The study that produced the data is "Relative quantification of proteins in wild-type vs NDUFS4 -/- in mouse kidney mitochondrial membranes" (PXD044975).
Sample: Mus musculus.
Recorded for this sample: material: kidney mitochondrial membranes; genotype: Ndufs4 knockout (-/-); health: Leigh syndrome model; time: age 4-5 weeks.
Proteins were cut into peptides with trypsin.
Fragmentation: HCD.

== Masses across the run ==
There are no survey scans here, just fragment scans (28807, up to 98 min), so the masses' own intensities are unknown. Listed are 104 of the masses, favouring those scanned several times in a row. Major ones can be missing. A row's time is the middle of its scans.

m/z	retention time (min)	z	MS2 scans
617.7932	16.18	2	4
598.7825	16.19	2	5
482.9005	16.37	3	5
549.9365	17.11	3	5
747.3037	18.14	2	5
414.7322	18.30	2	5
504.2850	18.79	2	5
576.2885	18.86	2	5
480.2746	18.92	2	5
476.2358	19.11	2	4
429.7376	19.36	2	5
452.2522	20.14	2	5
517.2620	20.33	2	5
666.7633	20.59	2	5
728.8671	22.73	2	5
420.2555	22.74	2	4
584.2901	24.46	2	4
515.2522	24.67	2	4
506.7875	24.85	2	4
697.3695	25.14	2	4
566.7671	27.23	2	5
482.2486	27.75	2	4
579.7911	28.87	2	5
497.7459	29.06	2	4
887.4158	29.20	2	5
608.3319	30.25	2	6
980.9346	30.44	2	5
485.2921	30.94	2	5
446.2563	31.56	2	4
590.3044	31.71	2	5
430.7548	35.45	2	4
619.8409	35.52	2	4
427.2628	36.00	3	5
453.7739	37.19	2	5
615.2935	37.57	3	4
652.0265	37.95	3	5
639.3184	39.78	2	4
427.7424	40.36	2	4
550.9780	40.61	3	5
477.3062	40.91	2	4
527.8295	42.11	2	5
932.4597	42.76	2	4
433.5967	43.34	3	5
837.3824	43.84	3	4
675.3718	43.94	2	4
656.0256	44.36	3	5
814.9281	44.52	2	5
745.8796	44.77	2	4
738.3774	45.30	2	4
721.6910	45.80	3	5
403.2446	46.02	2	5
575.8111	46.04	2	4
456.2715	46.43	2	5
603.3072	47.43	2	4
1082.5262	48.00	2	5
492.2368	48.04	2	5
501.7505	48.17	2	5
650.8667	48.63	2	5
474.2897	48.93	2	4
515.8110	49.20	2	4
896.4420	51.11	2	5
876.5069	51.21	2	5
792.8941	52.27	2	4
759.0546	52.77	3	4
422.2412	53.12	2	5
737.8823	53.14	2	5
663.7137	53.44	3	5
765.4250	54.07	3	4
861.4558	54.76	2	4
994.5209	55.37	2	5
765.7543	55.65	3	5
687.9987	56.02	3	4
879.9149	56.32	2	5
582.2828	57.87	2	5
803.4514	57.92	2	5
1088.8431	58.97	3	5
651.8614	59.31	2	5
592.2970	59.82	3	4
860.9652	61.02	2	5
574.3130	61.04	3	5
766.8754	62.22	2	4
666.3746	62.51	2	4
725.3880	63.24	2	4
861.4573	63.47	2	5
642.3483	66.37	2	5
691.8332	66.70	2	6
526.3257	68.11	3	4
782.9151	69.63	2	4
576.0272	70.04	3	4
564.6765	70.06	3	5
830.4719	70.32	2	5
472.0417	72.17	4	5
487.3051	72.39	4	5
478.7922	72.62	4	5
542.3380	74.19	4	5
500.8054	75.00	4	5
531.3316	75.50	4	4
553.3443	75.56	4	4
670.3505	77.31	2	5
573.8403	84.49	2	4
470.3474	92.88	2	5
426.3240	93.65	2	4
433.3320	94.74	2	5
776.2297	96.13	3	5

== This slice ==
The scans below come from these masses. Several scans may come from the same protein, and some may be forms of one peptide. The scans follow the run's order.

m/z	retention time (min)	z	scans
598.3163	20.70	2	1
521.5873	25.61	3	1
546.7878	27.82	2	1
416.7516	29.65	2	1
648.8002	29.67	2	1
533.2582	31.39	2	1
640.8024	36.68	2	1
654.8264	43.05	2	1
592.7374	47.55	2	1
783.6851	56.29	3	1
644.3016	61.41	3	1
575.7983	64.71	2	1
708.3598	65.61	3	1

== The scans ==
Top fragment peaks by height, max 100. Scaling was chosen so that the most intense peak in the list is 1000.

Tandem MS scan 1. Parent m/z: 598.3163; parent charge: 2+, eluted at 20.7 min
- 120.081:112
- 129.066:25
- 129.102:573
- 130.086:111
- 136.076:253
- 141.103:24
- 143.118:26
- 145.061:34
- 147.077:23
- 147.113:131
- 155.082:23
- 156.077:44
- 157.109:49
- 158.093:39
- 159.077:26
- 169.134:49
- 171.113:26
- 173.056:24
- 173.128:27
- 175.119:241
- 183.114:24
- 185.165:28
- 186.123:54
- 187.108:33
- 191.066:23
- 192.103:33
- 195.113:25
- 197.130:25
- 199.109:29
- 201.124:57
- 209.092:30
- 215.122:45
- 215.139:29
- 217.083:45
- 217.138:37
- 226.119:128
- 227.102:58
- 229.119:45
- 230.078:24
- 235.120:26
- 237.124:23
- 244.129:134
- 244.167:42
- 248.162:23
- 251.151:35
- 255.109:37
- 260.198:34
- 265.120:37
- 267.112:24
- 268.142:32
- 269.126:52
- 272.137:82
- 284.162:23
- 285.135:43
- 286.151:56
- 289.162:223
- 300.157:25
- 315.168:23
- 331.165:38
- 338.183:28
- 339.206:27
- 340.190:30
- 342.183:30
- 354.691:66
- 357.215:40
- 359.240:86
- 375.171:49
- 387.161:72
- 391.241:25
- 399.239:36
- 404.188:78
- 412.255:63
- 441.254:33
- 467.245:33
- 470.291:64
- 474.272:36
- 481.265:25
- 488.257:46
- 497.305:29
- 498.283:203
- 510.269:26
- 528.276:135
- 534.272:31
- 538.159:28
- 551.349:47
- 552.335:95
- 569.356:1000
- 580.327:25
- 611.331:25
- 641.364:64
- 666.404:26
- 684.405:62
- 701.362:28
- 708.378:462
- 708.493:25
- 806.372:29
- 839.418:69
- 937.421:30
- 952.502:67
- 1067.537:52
Suggested sequence: KDLMPHDLAR
P(correct): 0.99
Runners-up: none
From: Trifunctional enzyme subunit beta, mitochondrial (Hadhb, Q99JY0)
Assignments:
175.119 → y1
359.240 → y3
474.272 → y4
611.331 → y5
708.378 → y6
354.691 → y6++
839.418 → y7
952.502 → y8
1067.537 → y9
534.272 → y9++
244.129 → b2
357.215 → b3
488.257 → b4
157.109 → y1-H2O
158.093 → y1-NH3
226.119 → b2-H2O
227.102 → b2-NH3
339.206 → b3-H2O
340.190 → b3-NH3
300.157 → int DLA
342.183 → int LMP

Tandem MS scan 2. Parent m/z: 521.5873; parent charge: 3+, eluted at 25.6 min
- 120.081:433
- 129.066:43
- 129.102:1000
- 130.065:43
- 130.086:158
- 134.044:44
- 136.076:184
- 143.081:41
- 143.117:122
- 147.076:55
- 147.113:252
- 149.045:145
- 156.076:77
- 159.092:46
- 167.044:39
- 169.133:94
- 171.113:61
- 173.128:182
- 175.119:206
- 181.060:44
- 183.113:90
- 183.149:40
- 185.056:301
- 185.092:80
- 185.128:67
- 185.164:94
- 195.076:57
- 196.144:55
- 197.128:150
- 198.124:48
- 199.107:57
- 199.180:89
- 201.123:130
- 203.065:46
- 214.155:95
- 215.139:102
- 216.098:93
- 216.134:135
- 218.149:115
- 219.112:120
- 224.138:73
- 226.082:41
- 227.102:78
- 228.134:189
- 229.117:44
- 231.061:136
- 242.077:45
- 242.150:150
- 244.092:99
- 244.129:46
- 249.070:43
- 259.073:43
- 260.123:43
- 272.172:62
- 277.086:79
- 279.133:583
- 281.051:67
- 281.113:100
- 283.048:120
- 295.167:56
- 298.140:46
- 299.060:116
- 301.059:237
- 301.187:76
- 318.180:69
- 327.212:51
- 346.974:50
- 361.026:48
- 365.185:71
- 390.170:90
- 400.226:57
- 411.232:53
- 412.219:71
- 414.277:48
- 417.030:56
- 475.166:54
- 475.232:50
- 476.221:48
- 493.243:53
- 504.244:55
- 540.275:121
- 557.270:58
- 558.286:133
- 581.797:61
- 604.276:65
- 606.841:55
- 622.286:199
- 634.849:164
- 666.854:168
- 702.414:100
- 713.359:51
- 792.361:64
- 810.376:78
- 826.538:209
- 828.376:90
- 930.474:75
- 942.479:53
Suggested sequence: DN[+0.9840]GIRPSSLEQM[+15.9949]AK
P(correct): 0.98
Runners-up: none
From: Trifunctional enzyme subunit beta, mitochondrial (Hadhb, Q99JY0)
Assignments:
147.113 → y1
218.149 → y2
365.185 → y3
493.243 → y4
622.286 → y5
581.797 → y10++
666.854 → y12++
231.061 → b2
557.270 → b5
828.376 → b8
129.102 → y1-H2O
130.086 → y1-NH3
201.123 → y2-NH3
301.187 → y3-CH4SO
475.232 → y4-H2O
476.221 → y4-NH3
558.286 → y5-CH4SO
604.276 → y5-H2O
634.849 → y12-CH4SO++
810.376 → b8-H2O
203.065 → a2
327.212 → int GIR

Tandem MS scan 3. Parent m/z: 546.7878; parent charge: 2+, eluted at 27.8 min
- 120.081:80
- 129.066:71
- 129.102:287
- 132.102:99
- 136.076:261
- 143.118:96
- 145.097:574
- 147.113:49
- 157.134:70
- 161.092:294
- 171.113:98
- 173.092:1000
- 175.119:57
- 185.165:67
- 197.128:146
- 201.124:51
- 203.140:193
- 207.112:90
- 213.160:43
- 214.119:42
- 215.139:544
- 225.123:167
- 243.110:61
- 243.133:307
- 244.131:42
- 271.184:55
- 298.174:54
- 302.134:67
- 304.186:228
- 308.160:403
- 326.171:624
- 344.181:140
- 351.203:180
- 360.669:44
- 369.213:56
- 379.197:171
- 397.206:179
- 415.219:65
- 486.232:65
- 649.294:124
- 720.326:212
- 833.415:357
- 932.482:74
Suggested sequence: KDGGQYALVAA
P(correct): 0.99
Runners-up: none
From: Trifunctional enzyme subunit beta, mitochondrial (Hadhb, Q99JY0)
Assignments:
161.092 → y2
244.131 → b2
486.232 → b5
649.294 → b6
720.326 → b7
360.669 → b7++
833.415 → b8
932.482 → b9
136.076 → immonium Y

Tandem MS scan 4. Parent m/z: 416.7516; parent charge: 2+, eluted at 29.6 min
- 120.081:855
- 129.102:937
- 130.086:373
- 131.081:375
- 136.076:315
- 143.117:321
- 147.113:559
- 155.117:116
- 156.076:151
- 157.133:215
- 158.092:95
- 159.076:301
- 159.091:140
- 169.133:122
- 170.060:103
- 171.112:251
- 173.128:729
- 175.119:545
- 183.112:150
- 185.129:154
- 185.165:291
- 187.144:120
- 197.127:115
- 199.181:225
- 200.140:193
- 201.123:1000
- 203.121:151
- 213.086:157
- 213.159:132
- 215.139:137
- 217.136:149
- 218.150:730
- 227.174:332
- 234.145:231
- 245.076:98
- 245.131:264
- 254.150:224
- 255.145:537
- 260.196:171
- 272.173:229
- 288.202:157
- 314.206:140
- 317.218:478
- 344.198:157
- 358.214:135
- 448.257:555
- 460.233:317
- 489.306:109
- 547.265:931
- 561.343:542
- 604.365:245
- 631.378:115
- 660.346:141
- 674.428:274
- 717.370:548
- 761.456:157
Suggested sequence: ASLLMVAK
P(correct): 0.99
Runners-up: none
From: Transmembrane protein 14C (Tmem14c, Q9CQN6)
Assignments:
147.113 → y1
218.150 → y2
317.218 → y3
448.257 → y4
561.343 → y5
674.428 → y6
761.456 → y7
159.076 → b2
129.102 → y1-H2O
130.086 → y1-NH3
200.140 → y2-H2O
201.123 → y2-NH3
254.150 → b3-H2O
131.081 → a2
314.206 → int SLL
344.198 → int LMV
358.214 → int LLM

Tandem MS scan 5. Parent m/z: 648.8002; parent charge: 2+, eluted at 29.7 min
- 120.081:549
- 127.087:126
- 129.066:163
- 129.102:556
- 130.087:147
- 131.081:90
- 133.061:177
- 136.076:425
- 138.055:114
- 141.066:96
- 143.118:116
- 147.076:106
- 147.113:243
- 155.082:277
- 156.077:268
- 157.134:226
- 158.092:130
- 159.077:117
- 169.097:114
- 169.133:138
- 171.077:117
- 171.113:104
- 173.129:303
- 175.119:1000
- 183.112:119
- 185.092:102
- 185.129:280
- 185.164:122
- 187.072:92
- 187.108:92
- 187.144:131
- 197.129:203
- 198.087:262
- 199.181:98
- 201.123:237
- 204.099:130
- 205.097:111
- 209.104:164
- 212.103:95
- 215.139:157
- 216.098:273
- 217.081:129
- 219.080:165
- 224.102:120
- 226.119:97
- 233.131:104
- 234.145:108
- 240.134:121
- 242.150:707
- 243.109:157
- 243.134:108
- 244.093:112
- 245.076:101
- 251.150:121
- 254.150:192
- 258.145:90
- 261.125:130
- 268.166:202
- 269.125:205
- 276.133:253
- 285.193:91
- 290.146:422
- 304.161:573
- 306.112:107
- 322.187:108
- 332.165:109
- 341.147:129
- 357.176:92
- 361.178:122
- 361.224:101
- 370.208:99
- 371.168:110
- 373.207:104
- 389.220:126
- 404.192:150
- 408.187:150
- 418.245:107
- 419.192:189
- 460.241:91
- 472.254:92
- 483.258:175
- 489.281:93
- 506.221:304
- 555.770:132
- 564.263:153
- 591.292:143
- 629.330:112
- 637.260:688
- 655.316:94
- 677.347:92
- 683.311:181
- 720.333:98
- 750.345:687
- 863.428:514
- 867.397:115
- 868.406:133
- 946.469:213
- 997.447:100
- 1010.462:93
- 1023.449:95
Suggested sequence: GASAM[+15.9949]LIMSEDR
P(correct): 0.99
Runners-up: none
From: Trifunctional enzyme subunit beta, mitochondrial (Hadhb, Q99JY0)
Assignments:
175.119 → y1
290.146 → y2
419.192 → y3
506.221 → y4
637.260 → y5
750.345 → y6
863.428 → y7
1010.462 → y8
129.066 → b2
216.098 → b3
158.092 → y1-NH3
946.469 → y8-CH4SO
198.087 → b3-H2O
269.125 → b4-H2O
483.258 → b6-CH4SO
306.112 → int SAM[+15.9949]
332.165 → int AM[+15.9949]L

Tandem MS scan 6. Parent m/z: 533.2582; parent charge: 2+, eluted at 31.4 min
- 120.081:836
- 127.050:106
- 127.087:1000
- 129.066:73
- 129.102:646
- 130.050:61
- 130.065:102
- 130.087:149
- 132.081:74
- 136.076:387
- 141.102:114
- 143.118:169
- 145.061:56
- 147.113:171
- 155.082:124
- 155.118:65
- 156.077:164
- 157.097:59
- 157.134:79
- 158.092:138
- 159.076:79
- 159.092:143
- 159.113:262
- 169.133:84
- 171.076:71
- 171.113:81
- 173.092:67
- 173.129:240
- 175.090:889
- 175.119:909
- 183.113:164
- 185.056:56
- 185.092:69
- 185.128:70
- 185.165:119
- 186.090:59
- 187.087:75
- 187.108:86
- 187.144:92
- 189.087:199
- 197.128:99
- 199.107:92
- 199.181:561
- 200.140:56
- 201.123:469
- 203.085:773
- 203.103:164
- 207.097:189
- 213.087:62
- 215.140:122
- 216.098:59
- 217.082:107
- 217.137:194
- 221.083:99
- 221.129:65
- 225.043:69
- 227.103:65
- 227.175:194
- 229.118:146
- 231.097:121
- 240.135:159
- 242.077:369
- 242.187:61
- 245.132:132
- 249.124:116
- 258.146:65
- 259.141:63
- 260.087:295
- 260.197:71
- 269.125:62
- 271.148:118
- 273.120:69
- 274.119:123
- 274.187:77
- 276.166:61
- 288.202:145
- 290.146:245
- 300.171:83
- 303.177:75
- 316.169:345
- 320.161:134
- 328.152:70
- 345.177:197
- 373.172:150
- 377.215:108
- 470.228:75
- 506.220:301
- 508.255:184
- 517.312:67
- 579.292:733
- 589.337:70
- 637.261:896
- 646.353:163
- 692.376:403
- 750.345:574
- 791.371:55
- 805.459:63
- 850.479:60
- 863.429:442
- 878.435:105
Against scan 5, this peptide measures about 231.08 Da lighter. The peaks in common include scan 5's y1, y2, y4, y5, y6 and y7.
Suggested sequence: AMLIMSEDR
P(correct): 0.99
Runners-up: none
From: Trifunctional enzyme subunit beta, mitochondrial (Hadhb, Q99JY0)
Assignments:
175.119 → y1
290.146 → y2
506.220 → y4
637.261 → y5
750.345 → y6
863.429 → y7
203.085 → b2
316.169 → b3
158.092 → y1-NH3
273.120 → y2-NH3
175.090 → a2

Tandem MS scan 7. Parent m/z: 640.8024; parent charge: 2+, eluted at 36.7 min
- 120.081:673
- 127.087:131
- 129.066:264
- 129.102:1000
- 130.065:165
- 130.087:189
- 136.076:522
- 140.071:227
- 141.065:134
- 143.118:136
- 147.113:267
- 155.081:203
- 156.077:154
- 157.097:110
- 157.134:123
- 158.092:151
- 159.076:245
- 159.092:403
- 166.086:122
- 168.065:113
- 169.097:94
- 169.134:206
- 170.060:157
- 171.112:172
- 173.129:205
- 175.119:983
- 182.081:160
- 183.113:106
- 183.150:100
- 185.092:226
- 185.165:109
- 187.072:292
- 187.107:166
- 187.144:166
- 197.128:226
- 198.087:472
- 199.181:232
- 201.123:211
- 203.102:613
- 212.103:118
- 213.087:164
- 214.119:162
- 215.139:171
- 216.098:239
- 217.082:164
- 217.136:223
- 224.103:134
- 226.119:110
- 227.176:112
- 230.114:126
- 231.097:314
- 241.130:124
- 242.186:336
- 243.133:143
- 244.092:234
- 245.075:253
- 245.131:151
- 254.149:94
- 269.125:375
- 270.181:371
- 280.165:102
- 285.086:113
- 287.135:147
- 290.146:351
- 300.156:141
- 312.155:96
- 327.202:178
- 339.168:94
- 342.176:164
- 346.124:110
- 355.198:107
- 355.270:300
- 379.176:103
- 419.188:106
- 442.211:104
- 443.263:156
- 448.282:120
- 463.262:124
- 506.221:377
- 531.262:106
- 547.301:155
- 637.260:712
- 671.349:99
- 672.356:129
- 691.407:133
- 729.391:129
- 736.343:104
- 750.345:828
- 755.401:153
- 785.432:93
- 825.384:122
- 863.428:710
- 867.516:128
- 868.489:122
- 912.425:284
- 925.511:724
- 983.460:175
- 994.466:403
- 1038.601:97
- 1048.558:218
Compared with scan 5, this peptide measures about 16.00 Da lighter. Recurring here: that scan's b3, y1, y2, y3, y4, y5, y6 and y7. Moved by the same mass: that scan's y8 to 994.466.
Suggested sequence: GASAMLIMSEDR
P(correct): 0.99
Runners-up: none
From: Trifunctional enzyme subunit beta, mitochondrial (Hadhb, Q99JY0)
Assignments:
175.119 → y1
290.146 → y2
419.188 → y3
506.221 → y4
637.260 → y5
750.345 → y6
863.428 → y7
994.466 → y8
129.066 → b2
216.098 → b3
287.135 → b4
531.262 → b6
158.092 → y1-NH3
198.087 → b3-H2O
269.125 → b4-H2O
212.103 → int ASA-H2O
230.114 → int ASA

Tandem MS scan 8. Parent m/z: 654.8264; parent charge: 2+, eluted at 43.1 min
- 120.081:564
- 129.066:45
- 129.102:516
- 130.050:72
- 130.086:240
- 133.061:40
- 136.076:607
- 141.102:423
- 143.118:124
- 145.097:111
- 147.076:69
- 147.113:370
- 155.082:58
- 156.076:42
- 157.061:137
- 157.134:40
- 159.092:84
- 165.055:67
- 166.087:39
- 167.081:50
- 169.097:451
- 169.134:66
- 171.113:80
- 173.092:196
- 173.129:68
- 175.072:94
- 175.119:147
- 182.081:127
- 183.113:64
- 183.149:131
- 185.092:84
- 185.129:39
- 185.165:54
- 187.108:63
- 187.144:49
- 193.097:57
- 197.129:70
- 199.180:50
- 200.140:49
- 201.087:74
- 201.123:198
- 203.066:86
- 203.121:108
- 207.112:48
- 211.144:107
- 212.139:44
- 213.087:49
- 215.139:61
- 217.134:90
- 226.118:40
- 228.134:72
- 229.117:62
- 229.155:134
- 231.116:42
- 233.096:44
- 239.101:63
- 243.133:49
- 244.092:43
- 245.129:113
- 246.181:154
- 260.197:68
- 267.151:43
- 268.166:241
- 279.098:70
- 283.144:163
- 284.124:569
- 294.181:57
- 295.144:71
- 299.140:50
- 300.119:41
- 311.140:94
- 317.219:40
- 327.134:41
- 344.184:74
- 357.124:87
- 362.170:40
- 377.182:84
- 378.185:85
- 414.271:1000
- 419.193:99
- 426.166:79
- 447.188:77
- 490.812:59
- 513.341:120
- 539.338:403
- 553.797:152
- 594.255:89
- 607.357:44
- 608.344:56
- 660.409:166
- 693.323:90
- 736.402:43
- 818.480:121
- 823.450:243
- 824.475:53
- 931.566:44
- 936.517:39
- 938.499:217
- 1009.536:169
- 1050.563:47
Suggested sequence: SDPADYFVPAVK
P(correct): 0.99
Runners-up: none
From: Glutamate carboxypeptidase 2 (Folh1, O35409)
Assignments:
147.113 → y1
246.181 → y2
317.219 → y3
414.271 → y4
513.341 → y5
660.409 → y6
938.499 → y8
1009.536 → y9
553.797 → y10++
203.066 → b2
300.119 → b3
129.102 → y1-H2O
130.086 → y1-NH3
229.155 → y2-NH3
175.072 → a2
268.166 → int VPA
284.124 → int DPA
426.166 → int DYF
447.188 → int PADY
594.255 → int PADYF
693.323 → int PADYFV
120.081 → immonium F
136.076 → immonium Y

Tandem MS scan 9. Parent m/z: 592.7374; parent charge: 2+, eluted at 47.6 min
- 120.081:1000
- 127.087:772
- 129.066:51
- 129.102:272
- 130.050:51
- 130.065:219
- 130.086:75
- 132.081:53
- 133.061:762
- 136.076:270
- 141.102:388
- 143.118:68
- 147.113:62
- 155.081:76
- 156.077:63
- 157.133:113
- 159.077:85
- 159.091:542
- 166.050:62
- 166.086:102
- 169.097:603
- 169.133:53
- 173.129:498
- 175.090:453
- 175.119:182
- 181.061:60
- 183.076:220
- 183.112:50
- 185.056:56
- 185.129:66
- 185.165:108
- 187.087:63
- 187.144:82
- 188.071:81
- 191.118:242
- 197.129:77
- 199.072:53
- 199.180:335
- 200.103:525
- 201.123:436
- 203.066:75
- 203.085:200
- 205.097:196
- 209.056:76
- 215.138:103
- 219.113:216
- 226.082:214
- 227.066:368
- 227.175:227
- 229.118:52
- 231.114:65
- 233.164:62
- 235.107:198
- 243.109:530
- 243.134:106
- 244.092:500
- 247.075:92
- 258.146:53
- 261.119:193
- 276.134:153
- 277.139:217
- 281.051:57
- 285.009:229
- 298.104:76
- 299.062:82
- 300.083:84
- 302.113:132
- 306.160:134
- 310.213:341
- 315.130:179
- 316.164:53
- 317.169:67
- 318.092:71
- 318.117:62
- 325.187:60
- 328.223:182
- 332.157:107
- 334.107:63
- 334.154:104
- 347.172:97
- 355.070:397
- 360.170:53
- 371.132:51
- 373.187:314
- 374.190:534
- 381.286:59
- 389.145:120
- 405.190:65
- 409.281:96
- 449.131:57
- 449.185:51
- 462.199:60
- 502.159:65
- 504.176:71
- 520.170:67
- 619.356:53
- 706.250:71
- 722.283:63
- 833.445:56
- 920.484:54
Suggested sequence: AMDSDWFAQN
P(correct): 0.99
Runners-up: none
From: Trifunctional enzyme subunit beta, mitochondrial (Hadhb, Q99JY0)
Assignments:
133.061 → y1
261.119 → y2
332.157 → y3
203.085 → b2
520.170 → b5
706.250 → b6
243.109 → y2-H2O
244.092 → y2-NH3
315.130 → y3-NH3
462.199 → y4-NH3
502.159 → b5-H2O
175.090 → a2
300.083 → int DSD-H2O
318.092 → int DSD
334.107 → int MDS
347.172 → int FAQ
389.145 → int SDW
405.190 → int WFA
449.131 → int MDSD
449.185 → int DWF
504.176 → int DSDW
120.081 → immonium F
159.091 → immonium W

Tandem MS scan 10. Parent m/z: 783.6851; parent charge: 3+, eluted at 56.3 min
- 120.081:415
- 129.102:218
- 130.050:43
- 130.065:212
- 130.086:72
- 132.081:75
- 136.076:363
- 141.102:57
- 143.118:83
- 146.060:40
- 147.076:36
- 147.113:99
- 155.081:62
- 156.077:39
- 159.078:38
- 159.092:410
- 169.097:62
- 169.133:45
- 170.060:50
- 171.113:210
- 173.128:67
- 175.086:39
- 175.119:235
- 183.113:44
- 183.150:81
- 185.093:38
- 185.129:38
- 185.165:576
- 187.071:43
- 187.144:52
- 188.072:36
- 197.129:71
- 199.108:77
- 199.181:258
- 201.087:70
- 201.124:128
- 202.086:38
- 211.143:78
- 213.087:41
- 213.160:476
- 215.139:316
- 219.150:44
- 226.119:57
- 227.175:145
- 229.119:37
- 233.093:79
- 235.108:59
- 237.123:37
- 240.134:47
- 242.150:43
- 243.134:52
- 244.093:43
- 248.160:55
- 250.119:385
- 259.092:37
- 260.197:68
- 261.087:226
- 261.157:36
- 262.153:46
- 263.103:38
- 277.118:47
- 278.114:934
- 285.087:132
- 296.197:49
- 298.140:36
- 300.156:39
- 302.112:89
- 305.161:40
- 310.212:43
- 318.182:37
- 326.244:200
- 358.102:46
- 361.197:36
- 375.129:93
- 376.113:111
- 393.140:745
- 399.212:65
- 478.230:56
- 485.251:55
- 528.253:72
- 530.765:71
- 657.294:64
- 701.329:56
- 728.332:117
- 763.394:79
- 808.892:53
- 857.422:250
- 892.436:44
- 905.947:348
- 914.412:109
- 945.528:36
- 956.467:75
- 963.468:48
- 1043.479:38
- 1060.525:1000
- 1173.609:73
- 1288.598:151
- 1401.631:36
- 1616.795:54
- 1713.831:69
Suggested sequence: WDAEEFGLLGSTEWAEEHSR
P(correct): 0.90
Runners-up: none
From: Glutamate carboxypeptidase 2 (Folh1, O35409)
Assignments:
175.119 → y1
262.153 → y2
399.212 → y3
528.253 → y4
657.294 → y5
728.332 → y6
914.412 → y7
1401.631 → y12
701.329 → y12++
302.112 → b2
1043.479 → b9-H2O
1288.598 → b12-H2O
120.081 → immonium F
159.092 → immonium W

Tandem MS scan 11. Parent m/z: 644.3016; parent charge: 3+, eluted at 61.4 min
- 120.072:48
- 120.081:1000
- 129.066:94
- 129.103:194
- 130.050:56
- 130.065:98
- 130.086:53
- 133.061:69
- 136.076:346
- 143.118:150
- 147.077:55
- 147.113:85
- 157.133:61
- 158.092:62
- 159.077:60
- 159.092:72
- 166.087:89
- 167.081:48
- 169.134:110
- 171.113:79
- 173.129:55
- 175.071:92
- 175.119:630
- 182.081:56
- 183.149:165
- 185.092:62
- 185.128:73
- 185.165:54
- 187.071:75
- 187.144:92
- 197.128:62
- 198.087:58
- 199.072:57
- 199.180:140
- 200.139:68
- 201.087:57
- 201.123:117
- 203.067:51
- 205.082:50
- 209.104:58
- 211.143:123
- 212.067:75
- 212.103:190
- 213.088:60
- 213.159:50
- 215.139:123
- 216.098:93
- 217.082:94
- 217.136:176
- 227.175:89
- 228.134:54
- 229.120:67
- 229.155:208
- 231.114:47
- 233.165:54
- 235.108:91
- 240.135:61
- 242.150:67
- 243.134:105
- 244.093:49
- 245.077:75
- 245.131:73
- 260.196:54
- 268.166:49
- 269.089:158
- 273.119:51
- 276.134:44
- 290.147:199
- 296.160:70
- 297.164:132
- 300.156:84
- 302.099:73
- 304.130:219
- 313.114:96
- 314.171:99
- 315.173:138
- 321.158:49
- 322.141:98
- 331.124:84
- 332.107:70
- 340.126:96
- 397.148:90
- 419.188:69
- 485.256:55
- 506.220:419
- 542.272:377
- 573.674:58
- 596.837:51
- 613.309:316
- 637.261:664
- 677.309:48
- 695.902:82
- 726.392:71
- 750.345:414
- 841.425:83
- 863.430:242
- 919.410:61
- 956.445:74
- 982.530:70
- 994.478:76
Against scan 7, the neutral mass is about 650.29 Da heavier. Recurring here: that scan's y1, y2, y3, y4, y5, y6, y7 and y8.
Suggested sequence: SSFLTDGASAMLIMSEDR
P(correct): 0.99
Runners-up: none
From: Trifunctional enzyme subunit beta, mitochondrial (Hadhb, Q99JY0)
Assignments:
175.119 → y1
290.147 → y2
419.188 → y3
506.220 → y4
637.261 → y5
750.345 → y6
863.430 → y7
994.478 → y8
175.071 → b2
322.141 → b3
158.092 → y1-NH3
273.119 → y2-NH3
304.130 → b3-H2O
919.410 → b10-H2O
147.077 → a2
198.087 → int GAS-H2O
216.098 → int GAS
244.093 → int DGA
331.124 → int DGAS
332.107 → int SED
120.081 → immonium F

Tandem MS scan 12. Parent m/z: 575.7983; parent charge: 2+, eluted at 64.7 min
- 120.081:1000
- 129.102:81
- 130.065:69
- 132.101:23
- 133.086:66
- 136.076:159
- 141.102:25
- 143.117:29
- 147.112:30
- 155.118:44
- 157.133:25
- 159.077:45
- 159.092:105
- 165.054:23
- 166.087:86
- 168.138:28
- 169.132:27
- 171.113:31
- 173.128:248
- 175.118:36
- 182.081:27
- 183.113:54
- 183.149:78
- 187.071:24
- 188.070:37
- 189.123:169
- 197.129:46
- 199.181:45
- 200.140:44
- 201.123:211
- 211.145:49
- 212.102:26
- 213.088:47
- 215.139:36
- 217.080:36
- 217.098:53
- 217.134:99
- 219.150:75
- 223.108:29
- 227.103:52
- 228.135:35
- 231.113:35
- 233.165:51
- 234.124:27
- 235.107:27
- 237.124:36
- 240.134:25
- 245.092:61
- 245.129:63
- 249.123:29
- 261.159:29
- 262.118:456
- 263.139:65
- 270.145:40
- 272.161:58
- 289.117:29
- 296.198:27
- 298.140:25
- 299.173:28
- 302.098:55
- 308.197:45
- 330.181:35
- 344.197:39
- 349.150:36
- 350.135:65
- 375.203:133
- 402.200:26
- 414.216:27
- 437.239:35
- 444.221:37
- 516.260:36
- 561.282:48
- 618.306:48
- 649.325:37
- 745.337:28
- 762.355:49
Suggested sequence: FNIWGGSLSLG
P(correct): 0.99
Runners-up: none
From: Trifunctional enzyme subunit beta, mitochondrial (Hadhb, Q99JY0)
Assignments:
189.123 → y2
262.118 → b2
375.203 → b3
561.282 → b4
618.306 → b5
762.355 → b7
171.113 → y2-H2O
245.092 → b2-NH3
745.337 → b7-NH3
234.124 → a2
414.216 → int NIW
120.081 → immonium F
159.092 → immonium W

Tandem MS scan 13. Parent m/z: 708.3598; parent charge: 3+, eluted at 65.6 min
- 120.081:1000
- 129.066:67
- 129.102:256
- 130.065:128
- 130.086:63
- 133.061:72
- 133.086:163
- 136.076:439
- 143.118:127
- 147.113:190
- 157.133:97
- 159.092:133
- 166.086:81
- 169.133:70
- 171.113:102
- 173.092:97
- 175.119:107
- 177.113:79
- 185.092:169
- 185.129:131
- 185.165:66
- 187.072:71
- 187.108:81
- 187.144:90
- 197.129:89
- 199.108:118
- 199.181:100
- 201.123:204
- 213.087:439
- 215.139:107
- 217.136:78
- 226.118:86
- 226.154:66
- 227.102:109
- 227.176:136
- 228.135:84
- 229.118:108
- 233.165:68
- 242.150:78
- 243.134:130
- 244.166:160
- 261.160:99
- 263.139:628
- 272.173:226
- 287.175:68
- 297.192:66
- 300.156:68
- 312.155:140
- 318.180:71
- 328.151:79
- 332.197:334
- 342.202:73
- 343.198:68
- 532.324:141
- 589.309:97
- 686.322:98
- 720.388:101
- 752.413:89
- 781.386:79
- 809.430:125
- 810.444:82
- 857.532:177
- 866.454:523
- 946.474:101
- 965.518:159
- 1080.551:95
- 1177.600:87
Suggested sequence: MPETGIGLFPDVGGGYFLPR
P(correct): 0.99
Runners-up: none
From: 3-hydroxyisobutyryl-CoA hydrolase, mitochondrial (Hibch, Q8QZS1)
Assignments:
175.119 → y1
272.173 → y2
532.324 → y4
752.413 → y6
809.430 → y7
866.454 → y8
965.518 → y9
1080.551 → y10
1177.600 → y11
589.309 → y11++
686.322 → b7
946.474 → b9
781.386 → b8-H2O
228.135 → int GIG
312.155 → int PDV
318.180 → int GLF
328.151 → int PET
120.081 → immonium F
136.076 → immonium Y

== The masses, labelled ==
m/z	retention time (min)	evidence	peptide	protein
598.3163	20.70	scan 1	KDLMPHDLAR	Hadhb
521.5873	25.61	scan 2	DN[+0.9840]GIRPSSLEQM[+15.9949]AK	Hadhb
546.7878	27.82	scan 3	KDGGQYALVAA	Hadhb
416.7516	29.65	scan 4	ASLLMVAK	Tmem14c
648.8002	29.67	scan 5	GASAM[+15.9949]LIMSEDR	Hadhb
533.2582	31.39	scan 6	AMLIMSEDR	Hadhb
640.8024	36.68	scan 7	GASAMLIMSEDR	Hadhb
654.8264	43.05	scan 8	SDPADYFVPAVK	Folh1
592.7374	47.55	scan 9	AMDSDWFAQN	Hadhb
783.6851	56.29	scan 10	WDAEEFGLLGSTEWAEEHSR	Folh1
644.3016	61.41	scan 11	SSFLTDGASAMLIMSEDR	Hadhb
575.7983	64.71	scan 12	FNIWGGSLSLG	Hadhb
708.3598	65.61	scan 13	MPETGIGLFPDVGGGYFLPR	Hibch

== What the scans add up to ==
- Scans 1, 2, 3, 5, 6, 7, 9, 11 and 12: 8 peptides of Trifunctional enzyme subunit beta, mitochondrial (Hadhb, Q99JY0). These scans cover residues 73-82, 279-292, 309-326, 393-402, 418-428 and 448-458 of its 475 residues.
- Scans 8 and 10: 2 peptides of Glutamate carboxypeptidase 2 (Folh1, O35409). These scans cover residues 231-242 and 423-442 of its 752 residues.